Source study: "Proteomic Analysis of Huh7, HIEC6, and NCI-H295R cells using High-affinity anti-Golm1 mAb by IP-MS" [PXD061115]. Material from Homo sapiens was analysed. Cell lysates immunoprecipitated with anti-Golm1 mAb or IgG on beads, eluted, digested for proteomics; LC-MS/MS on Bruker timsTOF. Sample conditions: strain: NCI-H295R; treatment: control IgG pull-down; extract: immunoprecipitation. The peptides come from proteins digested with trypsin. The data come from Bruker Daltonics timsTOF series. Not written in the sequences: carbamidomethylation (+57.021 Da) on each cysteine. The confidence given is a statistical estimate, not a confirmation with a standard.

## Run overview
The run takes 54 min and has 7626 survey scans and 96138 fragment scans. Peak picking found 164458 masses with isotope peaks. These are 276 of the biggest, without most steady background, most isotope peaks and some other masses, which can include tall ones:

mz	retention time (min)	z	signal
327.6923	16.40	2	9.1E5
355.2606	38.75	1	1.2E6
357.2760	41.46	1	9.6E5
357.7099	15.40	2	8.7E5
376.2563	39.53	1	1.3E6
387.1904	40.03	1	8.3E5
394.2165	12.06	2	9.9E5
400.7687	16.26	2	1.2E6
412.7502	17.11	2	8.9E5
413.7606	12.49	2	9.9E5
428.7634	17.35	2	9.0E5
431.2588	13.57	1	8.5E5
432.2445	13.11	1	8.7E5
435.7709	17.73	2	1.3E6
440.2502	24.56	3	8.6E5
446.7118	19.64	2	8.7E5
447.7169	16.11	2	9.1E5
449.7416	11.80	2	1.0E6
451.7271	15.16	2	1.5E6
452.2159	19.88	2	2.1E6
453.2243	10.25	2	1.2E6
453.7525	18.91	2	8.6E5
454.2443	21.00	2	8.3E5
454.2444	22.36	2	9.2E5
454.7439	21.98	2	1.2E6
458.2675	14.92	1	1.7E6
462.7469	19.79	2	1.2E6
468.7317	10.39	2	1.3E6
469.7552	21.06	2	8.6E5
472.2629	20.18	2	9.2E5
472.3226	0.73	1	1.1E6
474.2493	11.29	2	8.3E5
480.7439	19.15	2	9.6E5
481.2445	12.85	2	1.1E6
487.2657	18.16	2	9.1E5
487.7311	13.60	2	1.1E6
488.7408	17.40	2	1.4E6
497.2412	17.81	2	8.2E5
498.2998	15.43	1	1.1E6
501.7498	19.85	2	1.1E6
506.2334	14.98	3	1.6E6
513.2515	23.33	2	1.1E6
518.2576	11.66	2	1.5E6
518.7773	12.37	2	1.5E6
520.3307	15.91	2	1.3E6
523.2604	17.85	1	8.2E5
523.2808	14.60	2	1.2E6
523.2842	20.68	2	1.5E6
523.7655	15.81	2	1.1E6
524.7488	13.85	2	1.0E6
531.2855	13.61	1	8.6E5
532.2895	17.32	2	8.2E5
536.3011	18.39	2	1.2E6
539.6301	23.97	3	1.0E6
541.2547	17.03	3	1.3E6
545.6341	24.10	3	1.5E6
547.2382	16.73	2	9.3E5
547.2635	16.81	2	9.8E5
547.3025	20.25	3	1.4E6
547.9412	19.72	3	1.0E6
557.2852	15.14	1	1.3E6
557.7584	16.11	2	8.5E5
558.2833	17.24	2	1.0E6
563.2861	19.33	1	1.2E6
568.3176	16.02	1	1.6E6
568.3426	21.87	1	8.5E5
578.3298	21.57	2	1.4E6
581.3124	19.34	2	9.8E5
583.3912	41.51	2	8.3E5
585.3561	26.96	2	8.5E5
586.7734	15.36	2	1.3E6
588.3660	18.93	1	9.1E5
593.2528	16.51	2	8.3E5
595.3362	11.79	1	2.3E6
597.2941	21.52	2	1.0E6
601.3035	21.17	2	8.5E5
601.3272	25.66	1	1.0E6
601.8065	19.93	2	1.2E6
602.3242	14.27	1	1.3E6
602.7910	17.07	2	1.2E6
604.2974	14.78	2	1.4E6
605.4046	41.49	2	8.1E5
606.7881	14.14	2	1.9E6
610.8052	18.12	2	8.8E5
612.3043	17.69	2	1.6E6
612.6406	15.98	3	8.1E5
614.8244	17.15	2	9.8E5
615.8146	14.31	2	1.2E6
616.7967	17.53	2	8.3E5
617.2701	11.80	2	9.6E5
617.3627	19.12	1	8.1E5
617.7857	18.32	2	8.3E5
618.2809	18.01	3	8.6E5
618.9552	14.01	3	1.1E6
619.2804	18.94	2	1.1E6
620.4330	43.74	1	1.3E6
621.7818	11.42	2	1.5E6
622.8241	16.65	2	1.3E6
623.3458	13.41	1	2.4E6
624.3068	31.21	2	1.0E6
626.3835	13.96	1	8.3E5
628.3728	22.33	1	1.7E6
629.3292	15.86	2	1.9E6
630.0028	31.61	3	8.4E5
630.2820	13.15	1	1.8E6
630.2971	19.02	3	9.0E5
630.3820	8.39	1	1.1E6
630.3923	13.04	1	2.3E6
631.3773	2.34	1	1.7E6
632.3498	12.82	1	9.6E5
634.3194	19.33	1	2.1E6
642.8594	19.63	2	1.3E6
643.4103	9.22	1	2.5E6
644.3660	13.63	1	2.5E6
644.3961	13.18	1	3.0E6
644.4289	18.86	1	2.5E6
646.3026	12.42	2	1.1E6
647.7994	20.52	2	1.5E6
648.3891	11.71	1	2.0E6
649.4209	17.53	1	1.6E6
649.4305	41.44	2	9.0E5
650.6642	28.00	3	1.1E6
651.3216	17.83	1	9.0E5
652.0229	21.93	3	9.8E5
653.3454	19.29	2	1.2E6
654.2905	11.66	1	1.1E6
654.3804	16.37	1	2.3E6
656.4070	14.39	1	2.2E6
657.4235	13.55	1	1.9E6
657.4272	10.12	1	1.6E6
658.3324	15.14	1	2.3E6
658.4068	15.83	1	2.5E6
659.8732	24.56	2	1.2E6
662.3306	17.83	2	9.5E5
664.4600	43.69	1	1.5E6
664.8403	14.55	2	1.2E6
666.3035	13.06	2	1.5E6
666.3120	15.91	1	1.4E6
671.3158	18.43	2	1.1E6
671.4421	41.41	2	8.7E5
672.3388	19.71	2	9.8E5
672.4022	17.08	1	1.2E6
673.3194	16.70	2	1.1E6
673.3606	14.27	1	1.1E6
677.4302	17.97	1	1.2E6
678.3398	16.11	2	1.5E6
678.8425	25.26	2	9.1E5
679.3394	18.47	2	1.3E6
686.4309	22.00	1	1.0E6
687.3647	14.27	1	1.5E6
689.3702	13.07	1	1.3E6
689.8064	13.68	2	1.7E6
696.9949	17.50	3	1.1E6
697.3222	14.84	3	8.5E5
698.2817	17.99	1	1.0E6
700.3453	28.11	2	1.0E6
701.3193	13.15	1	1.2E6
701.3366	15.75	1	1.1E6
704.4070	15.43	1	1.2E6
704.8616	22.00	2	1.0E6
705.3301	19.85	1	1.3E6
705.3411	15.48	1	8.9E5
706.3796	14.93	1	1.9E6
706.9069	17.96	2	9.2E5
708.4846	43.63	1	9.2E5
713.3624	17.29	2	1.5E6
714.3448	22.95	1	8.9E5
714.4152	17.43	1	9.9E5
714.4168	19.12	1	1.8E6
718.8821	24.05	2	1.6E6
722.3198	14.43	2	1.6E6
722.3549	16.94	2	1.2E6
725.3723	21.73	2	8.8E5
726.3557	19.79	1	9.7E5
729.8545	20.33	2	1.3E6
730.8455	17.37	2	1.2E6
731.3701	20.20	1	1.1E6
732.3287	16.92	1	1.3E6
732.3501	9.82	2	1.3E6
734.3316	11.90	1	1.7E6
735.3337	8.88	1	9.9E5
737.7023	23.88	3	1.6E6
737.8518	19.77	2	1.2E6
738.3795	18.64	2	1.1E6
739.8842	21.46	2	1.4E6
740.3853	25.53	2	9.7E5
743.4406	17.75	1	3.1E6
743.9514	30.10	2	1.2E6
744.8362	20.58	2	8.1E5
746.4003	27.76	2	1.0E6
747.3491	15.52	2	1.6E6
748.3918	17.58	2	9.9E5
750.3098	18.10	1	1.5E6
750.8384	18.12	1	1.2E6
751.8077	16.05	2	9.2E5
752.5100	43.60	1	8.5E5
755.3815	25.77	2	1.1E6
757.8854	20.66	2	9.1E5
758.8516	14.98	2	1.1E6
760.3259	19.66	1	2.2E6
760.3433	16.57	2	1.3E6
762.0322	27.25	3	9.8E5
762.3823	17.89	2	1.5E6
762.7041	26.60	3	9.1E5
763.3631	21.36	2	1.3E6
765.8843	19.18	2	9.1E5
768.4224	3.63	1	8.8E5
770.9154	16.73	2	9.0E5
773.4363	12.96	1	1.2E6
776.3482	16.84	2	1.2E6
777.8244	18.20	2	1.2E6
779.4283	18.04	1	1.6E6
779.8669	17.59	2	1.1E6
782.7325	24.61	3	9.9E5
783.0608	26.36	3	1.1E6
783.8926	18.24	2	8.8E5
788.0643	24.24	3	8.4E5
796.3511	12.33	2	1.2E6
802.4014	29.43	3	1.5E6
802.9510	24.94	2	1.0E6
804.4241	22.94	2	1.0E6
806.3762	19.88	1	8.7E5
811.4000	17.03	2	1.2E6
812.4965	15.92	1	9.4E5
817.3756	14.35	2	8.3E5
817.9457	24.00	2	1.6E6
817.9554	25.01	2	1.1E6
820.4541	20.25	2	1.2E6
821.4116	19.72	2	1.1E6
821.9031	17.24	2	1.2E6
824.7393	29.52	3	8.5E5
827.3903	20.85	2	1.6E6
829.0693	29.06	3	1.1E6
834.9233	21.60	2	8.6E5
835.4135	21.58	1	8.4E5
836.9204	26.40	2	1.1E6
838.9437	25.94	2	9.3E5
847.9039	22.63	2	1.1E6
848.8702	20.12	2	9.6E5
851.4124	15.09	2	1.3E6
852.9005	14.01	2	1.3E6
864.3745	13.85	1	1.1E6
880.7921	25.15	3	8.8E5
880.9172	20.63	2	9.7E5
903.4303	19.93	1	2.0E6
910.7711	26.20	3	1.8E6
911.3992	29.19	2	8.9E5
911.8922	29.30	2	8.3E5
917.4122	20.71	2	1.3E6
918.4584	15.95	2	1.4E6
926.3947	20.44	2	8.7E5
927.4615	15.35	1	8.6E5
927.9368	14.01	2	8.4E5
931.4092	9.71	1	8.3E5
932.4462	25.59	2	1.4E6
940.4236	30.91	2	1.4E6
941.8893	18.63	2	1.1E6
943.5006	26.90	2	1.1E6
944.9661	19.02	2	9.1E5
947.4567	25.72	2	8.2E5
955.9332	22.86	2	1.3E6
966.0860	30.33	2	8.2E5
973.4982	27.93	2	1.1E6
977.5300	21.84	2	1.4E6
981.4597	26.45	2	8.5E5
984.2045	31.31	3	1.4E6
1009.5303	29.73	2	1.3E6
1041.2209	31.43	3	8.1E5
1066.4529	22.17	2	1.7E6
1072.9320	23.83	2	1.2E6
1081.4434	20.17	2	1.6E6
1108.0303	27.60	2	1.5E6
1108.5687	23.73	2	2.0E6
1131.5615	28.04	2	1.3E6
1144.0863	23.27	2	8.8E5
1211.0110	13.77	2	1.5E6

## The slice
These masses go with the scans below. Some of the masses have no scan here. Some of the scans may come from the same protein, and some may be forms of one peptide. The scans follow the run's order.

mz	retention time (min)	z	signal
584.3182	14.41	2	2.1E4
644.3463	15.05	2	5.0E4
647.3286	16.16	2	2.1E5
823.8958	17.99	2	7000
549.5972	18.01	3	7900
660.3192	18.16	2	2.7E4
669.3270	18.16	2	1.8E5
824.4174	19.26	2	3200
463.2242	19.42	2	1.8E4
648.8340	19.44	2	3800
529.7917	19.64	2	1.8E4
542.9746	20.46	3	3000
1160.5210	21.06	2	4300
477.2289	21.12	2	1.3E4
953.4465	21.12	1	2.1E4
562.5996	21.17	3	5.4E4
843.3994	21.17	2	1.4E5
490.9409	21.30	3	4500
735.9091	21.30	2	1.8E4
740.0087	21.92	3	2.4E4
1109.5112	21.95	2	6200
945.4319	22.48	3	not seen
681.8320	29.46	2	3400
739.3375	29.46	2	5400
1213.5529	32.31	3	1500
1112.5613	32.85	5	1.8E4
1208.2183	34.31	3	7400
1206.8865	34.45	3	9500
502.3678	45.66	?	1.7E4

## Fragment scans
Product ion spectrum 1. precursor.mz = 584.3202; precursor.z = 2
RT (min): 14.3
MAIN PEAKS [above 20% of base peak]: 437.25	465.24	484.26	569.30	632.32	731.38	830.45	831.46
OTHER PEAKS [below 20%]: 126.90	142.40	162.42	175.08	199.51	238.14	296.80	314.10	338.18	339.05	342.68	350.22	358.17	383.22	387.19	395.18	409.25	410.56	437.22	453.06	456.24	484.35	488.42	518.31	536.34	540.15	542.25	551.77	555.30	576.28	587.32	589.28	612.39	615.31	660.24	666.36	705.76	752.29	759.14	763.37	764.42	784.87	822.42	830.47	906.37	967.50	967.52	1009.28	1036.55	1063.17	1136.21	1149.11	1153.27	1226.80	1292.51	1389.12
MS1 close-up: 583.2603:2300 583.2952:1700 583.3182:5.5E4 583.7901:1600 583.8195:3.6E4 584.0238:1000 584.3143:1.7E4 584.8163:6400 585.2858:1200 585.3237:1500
Likeliest peptide: SIHVVEVQEK
ID confidence: 98%
Source protein: F-actin-capping protein subunit beta (CAPZB, P47756)
Ion assignments: 632.32 y5, 731.38 y6, 830.47 y7, 967.52 y8, 484.26 y8²⁺, 338.18 b3, 437.25 b4, 764.42 b7, 387.19 y3-NH3, 518.31 b5-H2O, 409.25 a4, 350.22 internal IHV, 456.24 internal VEVQ, 465.24 internal HVVE

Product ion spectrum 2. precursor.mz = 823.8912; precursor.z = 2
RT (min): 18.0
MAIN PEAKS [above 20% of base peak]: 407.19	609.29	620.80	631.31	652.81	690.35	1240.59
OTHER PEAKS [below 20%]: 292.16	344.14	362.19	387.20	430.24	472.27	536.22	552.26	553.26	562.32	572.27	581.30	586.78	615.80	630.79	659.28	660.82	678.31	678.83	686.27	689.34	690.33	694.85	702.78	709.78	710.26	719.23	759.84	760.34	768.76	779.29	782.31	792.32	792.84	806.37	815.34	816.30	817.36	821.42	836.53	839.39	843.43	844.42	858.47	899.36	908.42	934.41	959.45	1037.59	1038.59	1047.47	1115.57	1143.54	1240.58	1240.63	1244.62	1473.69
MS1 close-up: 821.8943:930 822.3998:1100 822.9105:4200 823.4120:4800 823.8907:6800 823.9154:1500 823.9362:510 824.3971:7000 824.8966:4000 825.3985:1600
Likeliest peptide: KYDPPLEDGAMPSAR
ID confidence: 99%
Source protein: F-actin-capping protein subunit beta (CAPZB, P47756)
Ion assignments: 430.24 y4, 689.34 y7, 1143.54 y11, 572.27 y11²⁺, 1240.59 y12, 620.80 y12²⁺, 678.31 y13²⁺, 759.84 y14²⁺, 292.16 b2, 407.19 b3, 843.43 b7, 609.29 b11²⁺, 760.34 y14²⁺ isotope

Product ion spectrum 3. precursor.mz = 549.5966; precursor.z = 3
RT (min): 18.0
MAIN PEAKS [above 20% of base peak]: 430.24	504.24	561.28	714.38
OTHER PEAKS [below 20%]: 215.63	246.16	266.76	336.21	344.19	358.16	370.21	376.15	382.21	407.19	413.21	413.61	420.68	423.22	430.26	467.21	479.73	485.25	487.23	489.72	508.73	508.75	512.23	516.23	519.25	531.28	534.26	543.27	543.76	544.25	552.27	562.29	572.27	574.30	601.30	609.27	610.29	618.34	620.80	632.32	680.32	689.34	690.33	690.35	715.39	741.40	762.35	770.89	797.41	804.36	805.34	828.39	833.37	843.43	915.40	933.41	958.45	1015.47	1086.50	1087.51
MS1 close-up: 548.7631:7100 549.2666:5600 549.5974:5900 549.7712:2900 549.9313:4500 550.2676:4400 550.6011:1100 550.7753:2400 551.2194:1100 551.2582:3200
The same neutral mass as scan 2, in a different charge state and at about the same time. Recurring here: that scan's b3, b7, y4, y7, y11²⁺ and y12²⁺.
Likeliest peptide: KYDPPLEDGAMPSAR
ID confidence: 99%
Source protein: F-actin-capping protein subunit beta (CAPZB, P47756)
Ion assignments: 246.16 y2, 430.24 y4, 215.63 y4²⁺, 561.28 y5, 632.32 y6, 689.34 y7, 804.36 y8, 933.41 y9, 467.21 y9²⁺, 572.27 y11²⁺, 620.80 y12²⁺, 407.19 b3, 504.24 b4, 601.30 b5, 714.38 b6, 843.43 b7, 958.45 b8, 479.73 b8²⁺, 1015.47 b9, 1086.50 b10, 543.76 b10²⁺, 609.27 b11²⁺, 413.21 y4-NH3, 543.27 y5-H2O, 544.25 y5-NH3, 915.40 y9-H2O, 487.23 b4-NH3, 358.16 internal LED, 376.15 internal YDP, 512.23 internal PLEDG, 552.27 internal PPLED, 1087.51 b10 isotope

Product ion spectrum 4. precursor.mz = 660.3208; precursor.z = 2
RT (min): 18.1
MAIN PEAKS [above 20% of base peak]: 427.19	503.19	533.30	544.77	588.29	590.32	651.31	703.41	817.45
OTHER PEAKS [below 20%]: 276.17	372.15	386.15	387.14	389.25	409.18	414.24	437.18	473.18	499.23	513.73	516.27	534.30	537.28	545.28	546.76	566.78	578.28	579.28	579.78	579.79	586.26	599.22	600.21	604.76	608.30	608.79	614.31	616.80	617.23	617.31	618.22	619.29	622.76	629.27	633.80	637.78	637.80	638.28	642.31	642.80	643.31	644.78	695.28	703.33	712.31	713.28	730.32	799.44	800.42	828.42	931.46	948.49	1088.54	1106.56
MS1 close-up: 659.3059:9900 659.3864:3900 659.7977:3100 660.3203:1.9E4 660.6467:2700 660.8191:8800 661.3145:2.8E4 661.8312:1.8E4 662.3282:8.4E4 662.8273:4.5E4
Likeliest peptide: SGSGT[-18.0106]MNLGGSLTR
ID confidence: 60%
Next best: SGS[-18.0106]GTMNLGGSLTR [25%]
Source protein: F-actin-capping protein subunit beta (CAPZB, P47756)
Ion assignments (top candidate): 276.17 y2, 389.25 y3, 533.30 y5, 590.32 y6, 703.41 y7, 817.45 y8, 948.49 y9, 516.27 y10²⁺, 544.77 y11²⁺, 588.29 y12²⁺, 616.80 y13²⁺, 372.15 b5, 503.19 b6, 617.23 b7, 730.32 b8, 799.44 y8-H2O, 800.42 y8-NH3, 931.46 y9-NH3, 579.28 y12-H2O²⁺, 579.78 y12-NH3²⁺, 599.22 b7-H2O, 600.21 b7-NH3, 712.31 b8-H2O, 713.28 b8-NH3, 651.31 precursor-H2O²⁺, 386.15 internal GT[-18.0106]MN, 617.31 y13²⁺ isotope

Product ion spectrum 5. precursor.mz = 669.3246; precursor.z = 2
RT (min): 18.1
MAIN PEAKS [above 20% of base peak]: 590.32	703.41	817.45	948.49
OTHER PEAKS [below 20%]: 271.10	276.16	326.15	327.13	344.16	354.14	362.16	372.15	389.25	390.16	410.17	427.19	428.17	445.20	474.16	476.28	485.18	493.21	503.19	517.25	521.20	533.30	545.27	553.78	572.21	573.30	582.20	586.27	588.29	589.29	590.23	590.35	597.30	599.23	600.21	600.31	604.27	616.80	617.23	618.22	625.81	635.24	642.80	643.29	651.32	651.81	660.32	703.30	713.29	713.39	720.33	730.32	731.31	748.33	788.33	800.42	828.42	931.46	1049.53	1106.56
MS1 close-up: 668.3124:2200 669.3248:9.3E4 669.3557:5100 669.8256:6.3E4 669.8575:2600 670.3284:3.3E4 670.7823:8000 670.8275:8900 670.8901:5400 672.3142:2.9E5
Likeliest peptide: SGSGTMNLGGSLTR
ID confidence: 99%
Source protein: F-actin-capping protein subunit beta (CAPZB, P47756)
Ion assignments: 276.16 y2, 389.25 y3, 476.28 y4, 533.30 y5, 590.32 y6, 703.41 y7, 817.45 y8, 948.49 y9, 1049.53 y10, 1106.56 y11, 553.78 y11²⁺, 597.30 y12²⁺, 625.81 y13²⁺, 390.16 b5, 521.20 b6, 635.24 b7, 748.33 b8, 573.30 y6-NH3, 800.42 y8-NH3, 931.46 y9-NH3, 545.27 y11-NH3²⁺, 588.29 y12-H2O²⁺, 616.80 y13-H2O²⁺, 271.10 b4-H2O, 372.15 b5-H2O, 503.19 b6-H2O, 617.23 b7-H2O, 618.22 b7-NH3, 730.32 b8-H2O, 731.31 b8-NH3, 788.33 b9-NH3, 362.16 a5, 493.21 a6, 720.33 a8, 660.32 precursor-H2O²⁺

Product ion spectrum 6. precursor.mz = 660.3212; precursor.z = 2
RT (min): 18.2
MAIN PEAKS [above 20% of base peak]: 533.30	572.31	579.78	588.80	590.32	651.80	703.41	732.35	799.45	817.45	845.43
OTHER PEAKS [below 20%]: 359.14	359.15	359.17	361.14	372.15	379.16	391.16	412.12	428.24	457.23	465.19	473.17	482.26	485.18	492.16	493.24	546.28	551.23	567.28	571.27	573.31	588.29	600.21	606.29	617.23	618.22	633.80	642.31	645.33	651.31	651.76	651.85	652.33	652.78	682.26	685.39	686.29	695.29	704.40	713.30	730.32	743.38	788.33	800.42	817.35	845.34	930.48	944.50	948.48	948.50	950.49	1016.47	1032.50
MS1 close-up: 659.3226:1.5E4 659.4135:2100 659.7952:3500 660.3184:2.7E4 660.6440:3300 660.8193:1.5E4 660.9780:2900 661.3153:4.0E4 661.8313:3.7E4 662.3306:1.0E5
Likeliest peptide: SGSGT[-18.0106]MNLGGSLTR
ID confidence: 20%
Next best: SGS[-18.0106]GTMNLGGSLTR [15%]; something else [65%]
Source protein: F-actin-capping protein subunit beta (CAPZB, P47756), if the peptide is right
Ion assignments (top candidate): 533.30 y5, 590.32 y6, 703.41 y7, 817.45 y8, 948.48 y9, 588.29 y12²⁺, 372.15 b5, 617.23 b7, 730.32 b8, 572.31 y6-H2O, 685.39 y7-H2O, 799.45 y8-H2O, 800.42 y8-NH3, 930.48 y9-H2O, 579.78 y12-NH3²⁺, 485.18 b6-H2O, 651.31 precursor-H2O²⁺, 651.80 precursor-NH3²⁺, 359.14 internal SGT[-18.0106]M, 359.17 internal MNL

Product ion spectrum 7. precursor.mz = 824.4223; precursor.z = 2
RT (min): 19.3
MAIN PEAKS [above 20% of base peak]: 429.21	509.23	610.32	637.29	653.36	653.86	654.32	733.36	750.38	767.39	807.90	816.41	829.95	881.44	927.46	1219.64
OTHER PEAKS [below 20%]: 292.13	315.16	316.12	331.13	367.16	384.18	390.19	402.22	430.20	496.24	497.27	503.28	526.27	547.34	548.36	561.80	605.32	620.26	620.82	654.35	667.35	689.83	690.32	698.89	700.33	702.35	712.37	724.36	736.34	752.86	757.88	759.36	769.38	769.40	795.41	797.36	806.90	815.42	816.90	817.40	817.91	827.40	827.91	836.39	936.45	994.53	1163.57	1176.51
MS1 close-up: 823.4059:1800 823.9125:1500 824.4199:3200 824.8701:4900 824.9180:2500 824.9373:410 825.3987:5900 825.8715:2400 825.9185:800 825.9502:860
Likeliest peptide: LSNNPQLSCSSSLIK
ID confidence: 99%
Source protein: Ubinuclein-2 (UBN2, Q6ZU65)
Ion assignments: 547.34 y5, 881.44 y8, 994.53 y9, 561.80 y10²⁺, 1219.64 y11, 610.32 y11²⁺, 667.35 y12²⁺, 724.36 y13²⁺, 315.16 b3, 429.21 b4, 526.27 b5, 654.32 b6, 767.39 b7, 759.36 y14-NH3²⁺, 509.23 b5-NH3, 637.29 b6-NH3, 750.38 b7-NH3, 815.42 precursor-H2O²⁺, 316.12 internal SNN

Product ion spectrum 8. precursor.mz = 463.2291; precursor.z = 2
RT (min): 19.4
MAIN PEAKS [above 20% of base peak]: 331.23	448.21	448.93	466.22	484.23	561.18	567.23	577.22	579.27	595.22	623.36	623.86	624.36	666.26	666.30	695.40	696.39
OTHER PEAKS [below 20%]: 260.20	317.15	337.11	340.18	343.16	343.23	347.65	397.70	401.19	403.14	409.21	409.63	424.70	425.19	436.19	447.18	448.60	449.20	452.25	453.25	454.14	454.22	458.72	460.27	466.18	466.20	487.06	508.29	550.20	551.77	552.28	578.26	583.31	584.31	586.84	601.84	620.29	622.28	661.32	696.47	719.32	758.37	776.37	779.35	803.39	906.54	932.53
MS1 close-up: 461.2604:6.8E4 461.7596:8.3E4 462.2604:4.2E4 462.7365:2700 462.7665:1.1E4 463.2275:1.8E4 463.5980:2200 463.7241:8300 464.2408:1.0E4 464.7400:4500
Likeliest peptide: NDLVEALK, carrying an aluminium ion in place of three protons (+23.958 Da) at an undetermined site
ID confidence: 90%
Source protein: F-actin-capping protein subunit beta (CAPZB, P47756)
Ion assignments: 260.20 y2, 331.23 y3, 484.23 y4, 583.31 y5, 696.39 y6, 343.16 b3, 595.22 b5, 666.26 b6, 779.35 b7, 466.22 y4-H2O, 340.18 y6-NH3²⁺, 397.70 y7-NH3²⁺, 577.22 b5-H2O, 567.23 a5, 454.22 precursor-H2O²⁺

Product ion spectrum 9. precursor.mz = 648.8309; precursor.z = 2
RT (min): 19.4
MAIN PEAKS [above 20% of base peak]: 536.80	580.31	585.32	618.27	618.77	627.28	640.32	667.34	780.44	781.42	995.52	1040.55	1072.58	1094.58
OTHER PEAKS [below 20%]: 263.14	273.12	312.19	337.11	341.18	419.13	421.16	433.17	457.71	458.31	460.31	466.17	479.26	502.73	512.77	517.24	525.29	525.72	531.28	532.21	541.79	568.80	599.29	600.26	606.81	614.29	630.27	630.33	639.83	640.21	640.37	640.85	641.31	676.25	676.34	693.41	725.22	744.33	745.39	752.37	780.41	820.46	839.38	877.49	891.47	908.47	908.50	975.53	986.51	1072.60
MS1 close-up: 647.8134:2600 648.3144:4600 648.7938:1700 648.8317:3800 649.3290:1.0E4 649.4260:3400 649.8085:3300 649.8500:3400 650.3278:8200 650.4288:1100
Likeliest peptide: AMVSQISTQGFK
ID confidence: 99%
Source protein: Ubinuclein-2 (UBN2, Q6ZU65)
Ion assignments: 479.26 y4, 580.31 y5, 667.34 y6, 780.44 y7, 908.50 y8, 995.52 y9, 1094.58 y10, 517.24 b5, 630.33 b6, 891.47 y8-NH3, 639.83 precursor-H2O²⁺, 640.32 precursor-NH3²⁺
Probable second peptide in the scan: EQYGQYALAVR [z=2] - 458.31 y4, 820.46 y7, 877.49 y8, 1040.55 y9

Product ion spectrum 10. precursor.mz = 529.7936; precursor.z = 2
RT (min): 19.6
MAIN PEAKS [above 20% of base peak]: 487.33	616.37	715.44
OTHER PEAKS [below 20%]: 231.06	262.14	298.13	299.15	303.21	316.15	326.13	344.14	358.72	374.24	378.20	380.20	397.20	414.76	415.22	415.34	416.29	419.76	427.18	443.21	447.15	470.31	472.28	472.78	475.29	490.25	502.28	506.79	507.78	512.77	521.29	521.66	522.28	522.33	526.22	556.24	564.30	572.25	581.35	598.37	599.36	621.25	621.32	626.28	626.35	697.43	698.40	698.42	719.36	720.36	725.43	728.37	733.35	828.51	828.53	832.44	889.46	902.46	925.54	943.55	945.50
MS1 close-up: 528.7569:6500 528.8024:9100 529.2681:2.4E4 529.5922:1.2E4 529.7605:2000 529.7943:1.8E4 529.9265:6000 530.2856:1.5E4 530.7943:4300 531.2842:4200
Likeliest peptide: N[+0.9840]DLVEALKR
ID confidence: 99%
Source protein: F-actin-capping protein subunit beta (CAPZB, P47756)
Ion assignments: 303.21 y2, 416.29 y3, 487.33 y4, 616.37 y5, 715.44 y6, 828.53 y7, 414.76 y7²⁺, 943.55 y8, 472.28 y8²⁺, 231.06 b2, 344.14 b3, 443.21 b4, 572.25 b5, 470.31 y4-NH3, 598.37 y5-H2O, 697.43 y6-H2O, 925.54 y8-H2O, 326.13 b3-H2O, 316.15 a3, 415.22 a4, 472.78 y8²⁺ isotope

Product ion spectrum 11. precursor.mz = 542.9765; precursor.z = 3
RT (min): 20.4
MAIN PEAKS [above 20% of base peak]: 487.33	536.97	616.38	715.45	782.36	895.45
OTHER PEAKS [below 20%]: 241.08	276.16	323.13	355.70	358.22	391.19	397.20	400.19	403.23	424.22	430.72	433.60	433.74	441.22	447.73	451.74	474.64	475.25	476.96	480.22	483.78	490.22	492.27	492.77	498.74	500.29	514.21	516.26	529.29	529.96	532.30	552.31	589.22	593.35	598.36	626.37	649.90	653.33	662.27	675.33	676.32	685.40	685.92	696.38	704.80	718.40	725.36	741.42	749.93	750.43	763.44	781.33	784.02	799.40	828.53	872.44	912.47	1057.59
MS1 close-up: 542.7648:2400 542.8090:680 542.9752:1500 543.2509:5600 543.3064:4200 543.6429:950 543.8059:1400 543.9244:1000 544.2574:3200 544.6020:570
Compared with scan 10, the neutral mass is about 568.34 Da heavier. Shared peaks include that scan's y4, y5, y6 and y7. Shifted by that mass: scan 10's b2 to 799.40 (b7 here), b3 to 912.47 (b8 here).
Likeliest peptide: QEALKNDLVEALKR
ID confidence: 99%
Source protein: F-actin-capping protein subunit beta (CAPZB, P47756)
Ion assignments: 487.33 y4, 616.38 y5, 715.45 y6, 358.22 y6²⁺, 828.53 y7, 1057.59 y9, 529.29 y9²⁺, 593.35 y10²⁺, 649.90 y11²⁺, 433.60 y11³⁺, 685.40 y12²⁺, 749.93 y13²⁺, 500.29 y13³⁺, 799.40 b7, 400.19 b7²⁺, 912.47 b8, 598.36 y5-H2O, 741.42 y13-NH3²⁺, 241.08 b2-NH3, 424.22 b4-H2O, 552.31 b5-H2O, 782.36 b7-NH3, 391.19 b7-H2O²⁺, 895.45 b8-NH3, 447.73 b8-H2O²⁺, 718.40 b13-NH3²⁺, 536.97 precursor-H2O³⁺, 750.43 y13²⁺ isotope

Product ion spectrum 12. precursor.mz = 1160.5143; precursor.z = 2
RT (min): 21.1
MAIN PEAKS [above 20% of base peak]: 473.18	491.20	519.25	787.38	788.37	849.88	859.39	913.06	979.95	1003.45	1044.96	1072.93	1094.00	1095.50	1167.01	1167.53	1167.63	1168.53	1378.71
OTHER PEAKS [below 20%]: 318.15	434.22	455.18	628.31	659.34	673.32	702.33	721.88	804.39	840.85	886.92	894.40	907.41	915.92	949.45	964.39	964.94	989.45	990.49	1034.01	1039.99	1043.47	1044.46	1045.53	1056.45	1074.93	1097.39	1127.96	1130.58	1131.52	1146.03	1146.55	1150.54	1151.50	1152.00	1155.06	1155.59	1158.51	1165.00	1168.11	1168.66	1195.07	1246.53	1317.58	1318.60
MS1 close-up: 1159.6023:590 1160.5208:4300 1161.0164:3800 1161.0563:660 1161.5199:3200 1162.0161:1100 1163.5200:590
Likeliest peptide: LYQGGPGGGSGGGGSGASGGPTIEEVD
ID confidence: 90%
Source protein: Heat shock-related 70 kDa protein 2 (HSPA2, P54652)
Ion assignments: 491.20 y4, 859.39 y8, 1003.45 y10, 1131.52 y12, 519.25 b5, 673.32 b7, 787.38 b9, 1246.53 b16, 1317.58 b17, 473.18 y4-H2O, 1151.50 precursor-H2O²⁺, 1152.00 precursor-NH3²⁺

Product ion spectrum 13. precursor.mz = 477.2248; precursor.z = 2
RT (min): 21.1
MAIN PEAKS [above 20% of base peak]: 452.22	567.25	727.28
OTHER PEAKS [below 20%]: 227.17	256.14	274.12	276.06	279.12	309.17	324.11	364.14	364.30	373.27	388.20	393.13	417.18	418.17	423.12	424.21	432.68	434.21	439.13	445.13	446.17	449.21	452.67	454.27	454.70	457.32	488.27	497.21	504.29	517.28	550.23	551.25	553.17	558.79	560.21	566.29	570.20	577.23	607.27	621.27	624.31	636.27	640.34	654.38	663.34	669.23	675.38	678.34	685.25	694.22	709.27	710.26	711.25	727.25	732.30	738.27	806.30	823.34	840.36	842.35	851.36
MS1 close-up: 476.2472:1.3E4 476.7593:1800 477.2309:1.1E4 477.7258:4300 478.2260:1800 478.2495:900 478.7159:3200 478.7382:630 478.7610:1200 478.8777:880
Likeliest peptide: LLCDYNR
ID confidence: 98%
Source protein: F-actin-capping protein subunit beta (CAPZB, P47756)
Ion assignments: 452.22 y3, 567.25 y4, 727.28 y5, 364.14 y5²⁺, 840.36 y6, 227.17 b2, 434.21 y3-H2O, 550.23 y4-NH3, 709.27 y5-H2O, 710.26 y5-NH3, 823.34 y6-NH3, 274.12 internal LC, 439.13 internal CDY, 553.17 internal CDYN

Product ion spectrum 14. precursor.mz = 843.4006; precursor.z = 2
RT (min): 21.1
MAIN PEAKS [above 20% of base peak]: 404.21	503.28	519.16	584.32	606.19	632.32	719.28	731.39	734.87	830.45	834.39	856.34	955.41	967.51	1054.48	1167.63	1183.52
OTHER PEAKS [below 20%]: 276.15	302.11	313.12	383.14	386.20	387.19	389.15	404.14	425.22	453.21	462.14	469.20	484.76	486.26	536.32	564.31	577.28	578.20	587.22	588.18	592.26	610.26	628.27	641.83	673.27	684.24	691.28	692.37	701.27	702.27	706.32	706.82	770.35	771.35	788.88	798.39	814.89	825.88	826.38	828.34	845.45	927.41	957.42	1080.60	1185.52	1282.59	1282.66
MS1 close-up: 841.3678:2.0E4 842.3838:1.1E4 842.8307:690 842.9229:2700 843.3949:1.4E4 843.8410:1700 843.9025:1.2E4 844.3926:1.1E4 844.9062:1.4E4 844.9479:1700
Against scan 1, this peptide measures about 518.16 Da heavier. The peaks in common include that scan's y5, y6, y7 and y8. Shifted by that mass: scan 1's b3 to 856.34 (b7 here), b4 to 955.41 (b8 here), b7 to 1282.59 (b11 here).
Likeliest peptide: GCWDSIHVVEVQEK
ID confidence: 99%
Source protein: F-actin-capping protein subunit beta (CAPZB, P47756)
Ion assignments: 276.15 y2, 404.21 y3, 503.28 y4, 632.32 y5, 731.39 y6, 830.45 y7, 967.51 y8, 1080.60 y9, 1167.63 y10, 584.32 y10²⁺, 1282.66 y11, 641.83 y11²⁺, 734.87 y12²⁺, 814.89 y13²⁺, 404.14 b3, 519.16 b4, 606.19 b5, 719.28 b6, 856.34 b7, 955.41 b8, 1054.48 b9, 1183.52 b10, 592.26 b10²⁺, 1282.59 b11, 770.35 b13²⁺, 386.20 y3-H2O, 387.19 y3-NH3, 486.26 y4-NH3, 588.18 b5-H2O, 701.27 b6-H2O, 469.20 b8-H2O²⁺, 578.20 a5, 691.28 a6, 828.34 a7, 927.41 a8, 834.39 precursor-H2O²⁺, 302.11 internal WD, 389.15 internal WDS, 453.21 internal DSIH, 462.14 internal CWD

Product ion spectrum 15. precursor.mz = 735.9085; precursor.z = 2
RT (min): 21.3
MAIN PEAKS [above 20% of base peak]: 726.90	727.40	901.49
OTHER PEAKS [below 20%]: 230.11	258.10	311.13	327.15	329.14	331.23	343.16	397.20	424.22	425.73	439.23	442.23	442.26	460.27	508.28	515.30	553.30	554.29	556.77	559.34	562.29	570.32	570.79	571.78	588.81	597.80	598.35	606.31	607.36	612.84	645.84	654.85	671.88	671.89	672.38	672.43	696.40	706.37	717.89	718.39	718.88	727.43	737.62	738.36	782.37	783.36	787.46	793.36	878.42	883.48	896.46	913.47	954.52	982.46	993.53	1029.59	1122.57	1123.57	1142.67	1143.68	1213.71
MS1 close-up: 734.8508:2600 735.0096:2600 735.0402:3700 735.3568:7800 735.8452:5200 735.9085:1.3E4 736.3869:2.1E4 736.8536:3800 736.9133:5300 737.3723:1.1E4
Relative to scan 11, the neutral mass is about 156.11 Da lighter. Moved by the same mass: scan 11's y4 to 331.23 (y3 here), y5 to 460.27 (y4 here), y6 to 559.34 (y5 here), y7 to 672.43 (y6 here), y9 to 901.49 (y8 here).
Likeliest peptide: QEALKNDLVEALK
ID confidence: 99%
Source protein: F-actin-capping protein subunit beta (CAPZB, P47756)
Ion assignments: 331.23 y3, 460.27 y4, 559.34 y5, 672.43 y6, 787.46 y7, 901.49 y8, 1029.59 y9, 515.30 y9²⁺, 1142.67 y10, 1213.71 y11, 607.36 y11²⁺, 671.88 y12²⁺, 329.14 b3, 442.23 b4, 570.32 b5, 570.79 b10²⁺, 606.31 b11²⁺, 442.26 y4-H2O, 883.48 y8-H2O, 598.35 y11-H2O²⁺, 311.13 b3-H2O, 424.22 b4-H2O, 553.30 b5-NH3, 782.37 b7-NH3, 993.53 b9-H2O, 1122.57 b10-H2O, 1123.57 b10-NH3, 562.29 b10-NH3²⁺, 597.80 b11-NH3²⁺, 230.11 a2, 726.90 precursor-H2O²⁺, 727.40 precursor-NH3²⁺, 343.16 internal NDL

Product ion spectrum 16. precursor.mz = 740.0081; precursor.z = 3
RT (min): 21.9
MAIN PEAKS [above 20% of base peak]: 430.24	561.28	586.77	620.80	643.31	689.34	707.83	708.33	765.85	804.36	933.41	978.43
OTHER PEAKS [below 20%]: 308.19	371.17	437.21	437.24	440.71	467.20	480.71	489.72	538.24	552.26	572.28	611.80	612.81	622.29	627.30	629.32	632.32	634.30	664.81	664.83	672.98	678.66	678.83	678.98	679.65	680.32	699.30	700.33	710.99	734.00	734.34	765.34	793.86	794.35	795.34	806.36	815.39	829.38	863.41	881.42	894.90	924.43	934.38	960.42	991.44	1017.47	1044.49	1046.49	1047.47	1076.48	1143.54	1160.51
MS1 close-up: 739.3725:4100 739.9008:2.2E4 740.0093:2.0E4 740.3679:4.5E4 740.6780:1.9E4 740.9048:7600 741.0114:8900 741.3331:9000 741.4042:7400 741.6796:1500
Against scan 3, the neutral mass is about 571.23 Da heavier. Recurring here: that scan's y5, y6, y7, y8, y9, y9²⁺, y11²⁺ and y12²⁺. Moved by the same mass, divided by the ion's charge: scan 3's b3 to 978.43 (b8 here), b8²⁺ to 765.34 (b13²⁺ here), b10²⁺ to 829.38 (b15²⁺ here), b11²⁺ to 894.90 (b16²⁺ here).
Likeliest peptide: SPWSNKYDPPLEDGAMPSAR
ID confidence: 99%
Source protein: F-actin-capping protein subunit beta (CAPZB, P47756)
Ion assignments: 430.24 y4, 561.28 y5, 632.32 y6, 689.34 y7, 804.36 y8, 933.41 y9, 467.20 y9²⁺, 1046.49 y10, 1143.54 y11, 572.28 y11²⁺, 620.80 y12²⁺, 924.43 y17²⁺, 1017.47 y18²⁺, 371.17 b3, 863.41 b7, 978.43 b8, 489.72 b8²⁺, 538.24 b9²⁺, 586.77 b10²⁺, 643.31 b11²⁺, 707.83 b12²⁺, 765.34 b13²⁺, 793.86 b14²⁺, 829.38 b15²⁺, 894.90 b16²⁺, 611.80 y12-H2O²⁺, 815.39 y15-NH3²⁺, 960.42 b8-H2O, 480.71 b8-H2O²⁺, 634.30 b11-H2O²⁺, 734.00 precursor-H2O³⁺, 734.34 precursor-NH3³⁺, 308.19 internal PPL, 437.24 internal PPLE, 552.26 internal PPLED, 708.33 b12²⁺ isotope

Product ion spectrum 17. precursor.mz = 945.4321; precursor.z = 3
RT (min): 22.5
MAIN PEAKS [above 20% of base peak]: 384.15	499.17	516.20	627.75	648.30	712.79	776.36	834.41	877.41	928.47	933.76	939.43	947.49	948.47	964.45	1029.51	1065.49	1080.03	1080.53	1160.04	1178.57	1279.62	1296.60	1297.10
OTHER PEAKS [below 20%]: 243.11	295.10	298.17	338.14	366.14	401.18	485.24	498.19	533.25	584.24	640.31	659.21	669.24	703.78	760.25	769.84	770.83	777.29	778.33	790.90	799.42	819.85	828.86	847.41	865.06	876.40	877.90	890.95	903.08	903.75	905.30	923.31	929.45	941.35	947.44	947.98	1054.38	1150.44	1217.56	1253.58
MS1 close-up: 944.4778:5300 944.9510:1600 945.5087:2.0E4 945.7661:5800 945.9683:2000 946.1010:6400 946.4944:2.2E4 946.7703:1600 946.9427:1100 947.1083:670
Likeliest peptide: QNSADCTYNLSSTLTLTSTQYNSHK
ID confidence: 99%
Ion assignments: 485.24 y4, 648.30 y5, 776.36 y6, 877.41 y7, 964.45 y8, 1065.49 y9, 533.25 y9²⁺, 1178.57 y10, 1279.62 y11, 640.31 y11²⁺, 790.90 y14²⁺, 834.41 y15²⁺, 890.95 y16²⁺, 947.98 y17²⁺, 1029.51 y18²⁺, 1080.03 y19²⁺, 1160.04 y20²⁺, 1217.56 y21²⁺, 1296.60 y23²⁺, 243.11 b2, 401.18 b4, 516.20 b5, 777.29 b7, 1054.38 b9, 384.15 b4-NH3, 498.19 b5-H2O, 499.17 b5-NH3, 659.21 b6-NH3, 760.25 b7-NH3, 923.31 b8-NH3, 1150.44 b10-NH3, 939.43 precursor-H2O³⁺, 948.47 y17²⁺ isotope, 1080.53 y19²⁺ isotope, 1297.10 y23²⁺ isotope

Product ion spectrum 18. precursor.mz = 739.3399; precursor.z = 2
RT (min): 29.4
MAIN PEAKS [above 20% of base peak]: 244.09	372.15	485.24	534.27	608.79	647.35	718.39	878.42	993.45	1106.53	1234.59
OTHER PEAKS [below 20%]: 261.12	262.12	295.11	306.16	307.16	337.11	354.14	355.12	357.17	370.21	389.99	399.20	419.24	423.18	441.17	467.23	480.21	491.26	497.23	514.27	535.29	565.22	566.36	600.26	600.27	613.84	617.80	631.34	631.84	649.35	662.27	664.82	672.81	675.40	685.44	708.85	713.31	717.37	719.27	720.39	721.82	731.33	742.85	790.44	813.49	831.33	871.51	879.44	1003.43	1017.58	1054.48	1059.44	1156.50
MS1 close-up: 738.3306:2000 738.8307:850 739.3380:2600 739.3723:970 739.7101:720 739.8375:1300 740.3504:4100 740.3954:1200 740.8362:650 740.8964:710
Likeliest peptide: DQQLDCALDLMR
ID confidence: 99%
Source protein: F-actin-capping protein subunit beta (CAPZB, P47756)
Ion assignments: 306.16 y2, 419.24 y3, 534.27 y4, 647.35 y5, 718.39 y6, 878.42 y7, 993.45 y8, 497.23 y8²⁺, 1106.53 y9, 1234.59 y10, 617.80 y10²⁺, 244.09 b2, 372.15 b3, 485.24 b4, 600.26 b5, 831.33 b7, 1059.44 b9, 608.79 y10-H2O²⁺, 354.14 b3-H2O, 355.12 b3-NH3, 467.23 b4-H2O, 357.17 internal QLD, 370.21 internal QQL

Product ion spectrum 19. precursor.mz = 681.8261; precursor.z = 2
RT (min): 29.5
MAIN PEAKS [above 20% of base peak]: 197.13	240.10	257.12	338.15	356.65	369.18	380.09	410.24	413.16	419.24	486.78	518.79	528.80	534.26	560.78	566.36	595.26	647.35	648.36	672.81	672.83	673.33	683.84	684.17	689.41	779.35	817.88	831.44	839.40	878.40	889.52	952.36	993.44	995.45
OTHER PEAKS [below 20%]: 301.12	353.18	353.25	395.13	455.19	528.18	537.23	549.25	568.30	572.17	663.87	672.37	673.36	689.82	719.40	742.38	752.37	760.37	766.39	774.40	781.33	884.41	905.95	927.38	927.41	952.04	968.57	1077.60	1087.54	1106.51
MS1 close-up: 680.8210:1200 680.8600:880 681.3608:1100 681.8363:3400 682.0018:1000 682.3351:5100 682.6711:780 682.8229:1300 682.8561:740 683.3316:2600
Relative to scan 18, the neutral mass is about 115.03 Da lighter. The two peak together, so the shorter may have broken off the longer in the ion source. The peaks in common include that scan's y3, y4, y5, y7, y8 and y9. Shifted by that mass: that scan's b3 to 257.12 (b2 here).
Likeliest peptide: QQLDCALDLMR
ID confidence: 99%
Source protein: F-actin-capping protein subunit beta (CAPZB, P47756)
Ion assignments: 419.24 y3, 534.26 y4, 647.35 y5, 878.40 y7, 993.44 y8, 1106.51 y9, 257.12 b2, 240.10 b2-NH3, 353.18 b3-NH3, 927.38 b8-NH3, 672.83 precursor-H2O²⁺

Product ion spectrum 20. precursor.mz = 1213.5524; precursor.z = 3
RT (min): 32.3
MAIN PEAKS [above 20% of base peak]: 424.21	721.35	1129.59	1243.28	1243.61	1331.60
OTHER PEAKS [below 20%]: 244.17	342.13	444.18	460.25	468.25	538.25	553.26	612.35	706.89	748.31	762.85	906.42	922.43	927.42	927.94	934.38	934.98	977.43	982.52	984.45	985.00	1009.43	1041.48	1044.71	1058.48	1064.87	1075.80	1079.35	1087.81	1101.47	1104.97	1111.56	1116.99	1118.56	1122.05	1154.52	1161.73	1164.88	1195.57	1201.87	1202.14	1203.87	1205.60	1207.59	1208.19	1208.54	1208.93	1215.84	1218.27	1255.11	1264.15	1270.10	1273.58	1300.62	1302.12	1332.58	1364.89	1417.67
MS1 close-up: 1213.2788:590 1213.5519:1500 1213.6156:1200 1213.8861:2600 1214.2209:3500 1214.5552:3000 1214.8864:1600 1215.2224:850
Likeliest peptide: VSLTCM[+15.9949]ITDFFPEDITVEW[+3.9949]QWNGQPAENYK
ID confidence: 20%
Next best: VSLTCM[+15.9949]ITDFFPEDITVEWQW[+3.9949]NGQPAENYK [20%]; something else [60%]
Ion assignments (top candidate): 424.21 y3, 553.26 y4, 721.35 y6, 906.42 y8, 762.85 y12²⁺, 927.42 y15²⁺, 1041.48 y17²⁺, 1154.52 y19²⁺, 922.43 b8, 1331.60 b11, 342.13 internal PED

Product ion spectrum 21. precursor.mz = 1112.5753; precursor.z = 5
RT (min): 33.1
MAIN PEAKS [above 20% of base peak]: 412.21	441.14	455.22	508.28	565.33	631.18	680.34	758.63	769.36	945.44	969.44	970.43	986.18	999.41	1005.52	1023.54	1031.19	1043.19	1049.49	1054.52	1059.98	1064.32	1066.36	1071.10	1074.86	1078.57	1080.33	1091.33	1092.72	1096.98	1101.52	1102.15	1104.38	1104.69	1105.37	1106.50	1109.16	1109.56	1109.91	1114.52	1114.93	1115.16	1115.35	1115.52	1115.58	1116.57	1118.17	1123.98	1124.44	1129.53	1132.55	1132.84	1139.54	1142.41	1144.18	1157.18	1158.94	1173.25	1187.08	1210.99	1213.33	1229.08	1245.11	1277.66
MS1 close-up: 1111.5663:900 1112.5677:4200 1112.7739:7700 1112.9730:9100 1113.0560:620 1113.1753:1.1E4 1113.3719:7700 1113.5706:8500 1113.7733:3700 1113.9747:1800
Likeliest peptide: no confident match

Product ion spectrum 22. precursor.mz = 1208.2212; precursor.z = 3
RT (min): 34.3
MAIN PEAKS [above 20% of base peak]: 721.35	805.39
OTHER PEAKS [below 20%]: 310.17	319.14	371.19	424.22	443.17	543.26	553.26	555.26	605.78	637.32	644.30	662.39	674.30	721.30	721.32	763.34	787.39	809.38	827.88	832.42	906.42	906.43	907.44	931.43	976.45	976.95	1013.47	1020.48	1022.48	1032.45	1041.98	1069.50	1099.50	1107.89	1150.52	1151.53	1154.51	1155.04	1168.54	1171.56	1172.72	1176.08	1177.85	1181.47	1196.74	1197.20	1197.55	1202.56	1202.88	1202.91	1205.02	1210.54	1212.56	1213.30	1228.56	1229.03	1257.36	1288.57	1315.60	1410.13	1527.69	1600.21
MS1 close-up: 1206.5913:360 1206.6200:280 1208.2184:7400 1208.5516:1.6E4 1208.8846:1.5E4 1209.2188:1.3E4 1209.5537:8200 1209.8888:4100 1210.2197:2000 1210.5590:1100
Likeliest peptide: VSLTCMITDFFPEDITVEWQW[+3.9949]NGQPAENYK
ID confidence: 40%
Next best: something else [60%]
Ion assignments: 310.17 y2, 424.22 y3, 553.26 y4, 721.35 y6, 1020.48 y9, 1210.54 y10, 605.78 y10²⁺, 1154.51 y19²⁺, 805.39 b7, 906.43 b8, 1168.54 b10, 1315.60 b11, 543.26 b5-H2O, 674.30 b6-H2O, 787.39 b7-H2O, 1150.52 b10-H2O, 1202.56 precursor-NH3³⁺, 319.14 internal QW[+3.9949], 1151.53 b10-H2O isotope

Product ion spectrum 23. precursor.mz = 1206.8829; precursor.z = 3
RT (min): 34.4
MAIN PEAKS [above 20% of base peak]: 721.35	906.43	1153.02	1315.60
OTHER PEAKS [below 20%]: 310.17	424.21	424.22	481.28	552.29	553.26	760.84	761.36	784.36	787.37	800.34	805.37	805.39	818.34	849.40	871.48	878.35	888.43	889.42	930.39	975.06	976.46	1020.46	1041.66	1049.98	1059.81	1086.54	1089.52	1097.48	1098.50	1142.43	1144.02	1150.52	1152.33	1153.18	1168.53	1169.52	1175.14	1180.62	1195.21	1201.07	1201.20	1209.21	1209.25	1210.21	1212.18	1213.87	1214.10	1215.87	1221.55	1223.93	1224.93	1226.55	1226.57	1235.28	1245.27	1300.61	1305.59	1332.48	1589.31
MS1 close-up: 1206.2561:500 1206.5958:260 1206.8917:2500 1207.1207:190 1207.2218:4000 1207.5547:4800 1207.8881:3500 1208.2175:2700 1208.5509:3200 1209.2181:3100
Likeliest peptide: VSLTCMITDFFPEDITVEWQWNGQPAENYK
ID confidence: 90%
Ion assignments: 310.17 y2, 424.22 y3, 553.26 y4, 721.35 y6, 849.40 y7, 1020.46 y9, 760.84 y12²⁺, 805.39 b7, 906.43 b8, 1168.53 b10, 1315.60 b11, 889.42 y8-NH3, 1144.02 y19-NH3²⁺, 787.37 b7-H2O, 888.43 b8-H2O, 1150.52 b10-H2O, 1201.20 precursor-NH3³⁺

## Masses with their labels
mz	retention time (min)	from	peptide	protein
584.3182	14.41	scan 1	SIHVVEVQEK	CAPZB
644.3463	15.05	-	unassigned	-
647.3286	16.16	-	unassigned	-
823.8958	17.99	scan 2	KYDPPLEDGAMPSAR	CAPZB
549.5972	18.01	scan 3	KYDPPLEDGAMPSAR	CAPZB
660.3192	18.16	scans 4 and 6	SGSGT[-18.0106]MNLGGSLTR (site uncertain)	CAPZB
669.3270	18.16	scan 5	SGSGTMNLGGSLTR	CAPZB
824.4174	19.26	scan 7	LSNNPQLSCSSSLIK	UBN2
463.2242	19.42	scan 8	NDLVEALK and an aluminium ion in place of three protons (+23.958 Da), position not fixed by the fragments	CAPZB
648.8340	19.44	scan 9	AMVSQISTQGFK	UBN2
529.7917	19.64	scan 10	N[+0.9840]DLVEALKR	CAPZB
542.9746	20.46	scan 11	QEALKNDLVEALKR	CAPZB
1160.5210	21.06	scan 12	LYQGGPGGGSGGGGSGASGGPTIEEVD	HSPA2
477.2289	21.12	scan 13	LLCDYNR	CAPZB
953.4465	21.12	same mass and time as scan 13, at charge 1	LLCDYNR	CAPZB
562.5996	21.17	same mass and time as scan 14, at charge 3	GCWDSIHVVEVQEK	CAPZB
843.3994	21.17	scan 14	GCWDSIHVVEVQEK	CAPZB
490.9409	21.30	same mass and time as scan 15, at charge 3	QEALKNDLVEALK	CAPZB
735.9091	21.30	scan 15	QEALKNDLVEALK	CAPZB
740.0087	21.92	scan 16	SPWSNKYDPPLEDGAMPSAR	CAPZB
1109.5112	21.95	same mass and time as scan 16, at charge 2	SPWSNKYDPPLEDGAMPSAR	CAPZB
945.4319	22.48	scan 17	QNSADCTYNLSSTLTLTSTQYNSHK	-
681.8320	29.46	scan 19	QQLDCALDLMR	CAPZB
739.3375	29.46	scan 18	DQQLDCALDLMR	CAPZB
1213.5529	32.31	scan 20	VSLTCM[+15.9949]ITDFFPEDITVEW[+3.9949]QWNGQPAENYK (only a guess)	-
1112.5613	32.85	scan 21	unassigned	-
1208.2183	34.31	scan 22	VSLTCMITDFFPEDITVEWQW[+3.9949]NGQPAENYK (only a guess)	-
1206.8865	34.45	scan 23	VSLTCMITDFFPEDITVEWQWNGQPAENYK	-
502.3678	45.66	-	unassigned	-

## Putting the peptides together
- Scans 1, 2, 3, 4, 5, 8, 10, 11, 13, 14, 15, 16, 18 and 19: 12 peptides of F-actin-capping protein subunit beta (CAPZB, P47756). These scans cover residues 3-14, 60-66, 73-92, 146-159, 182-195 and 255-268 of its 272 residues. Scan 6 may belong here too.
- Scans 7 and 9: 2 peptides of Ubinuclein-2 (UBN2, Q6ZU65). These scans cover residues 958-972 and 1017-1028 of its 1347 residues.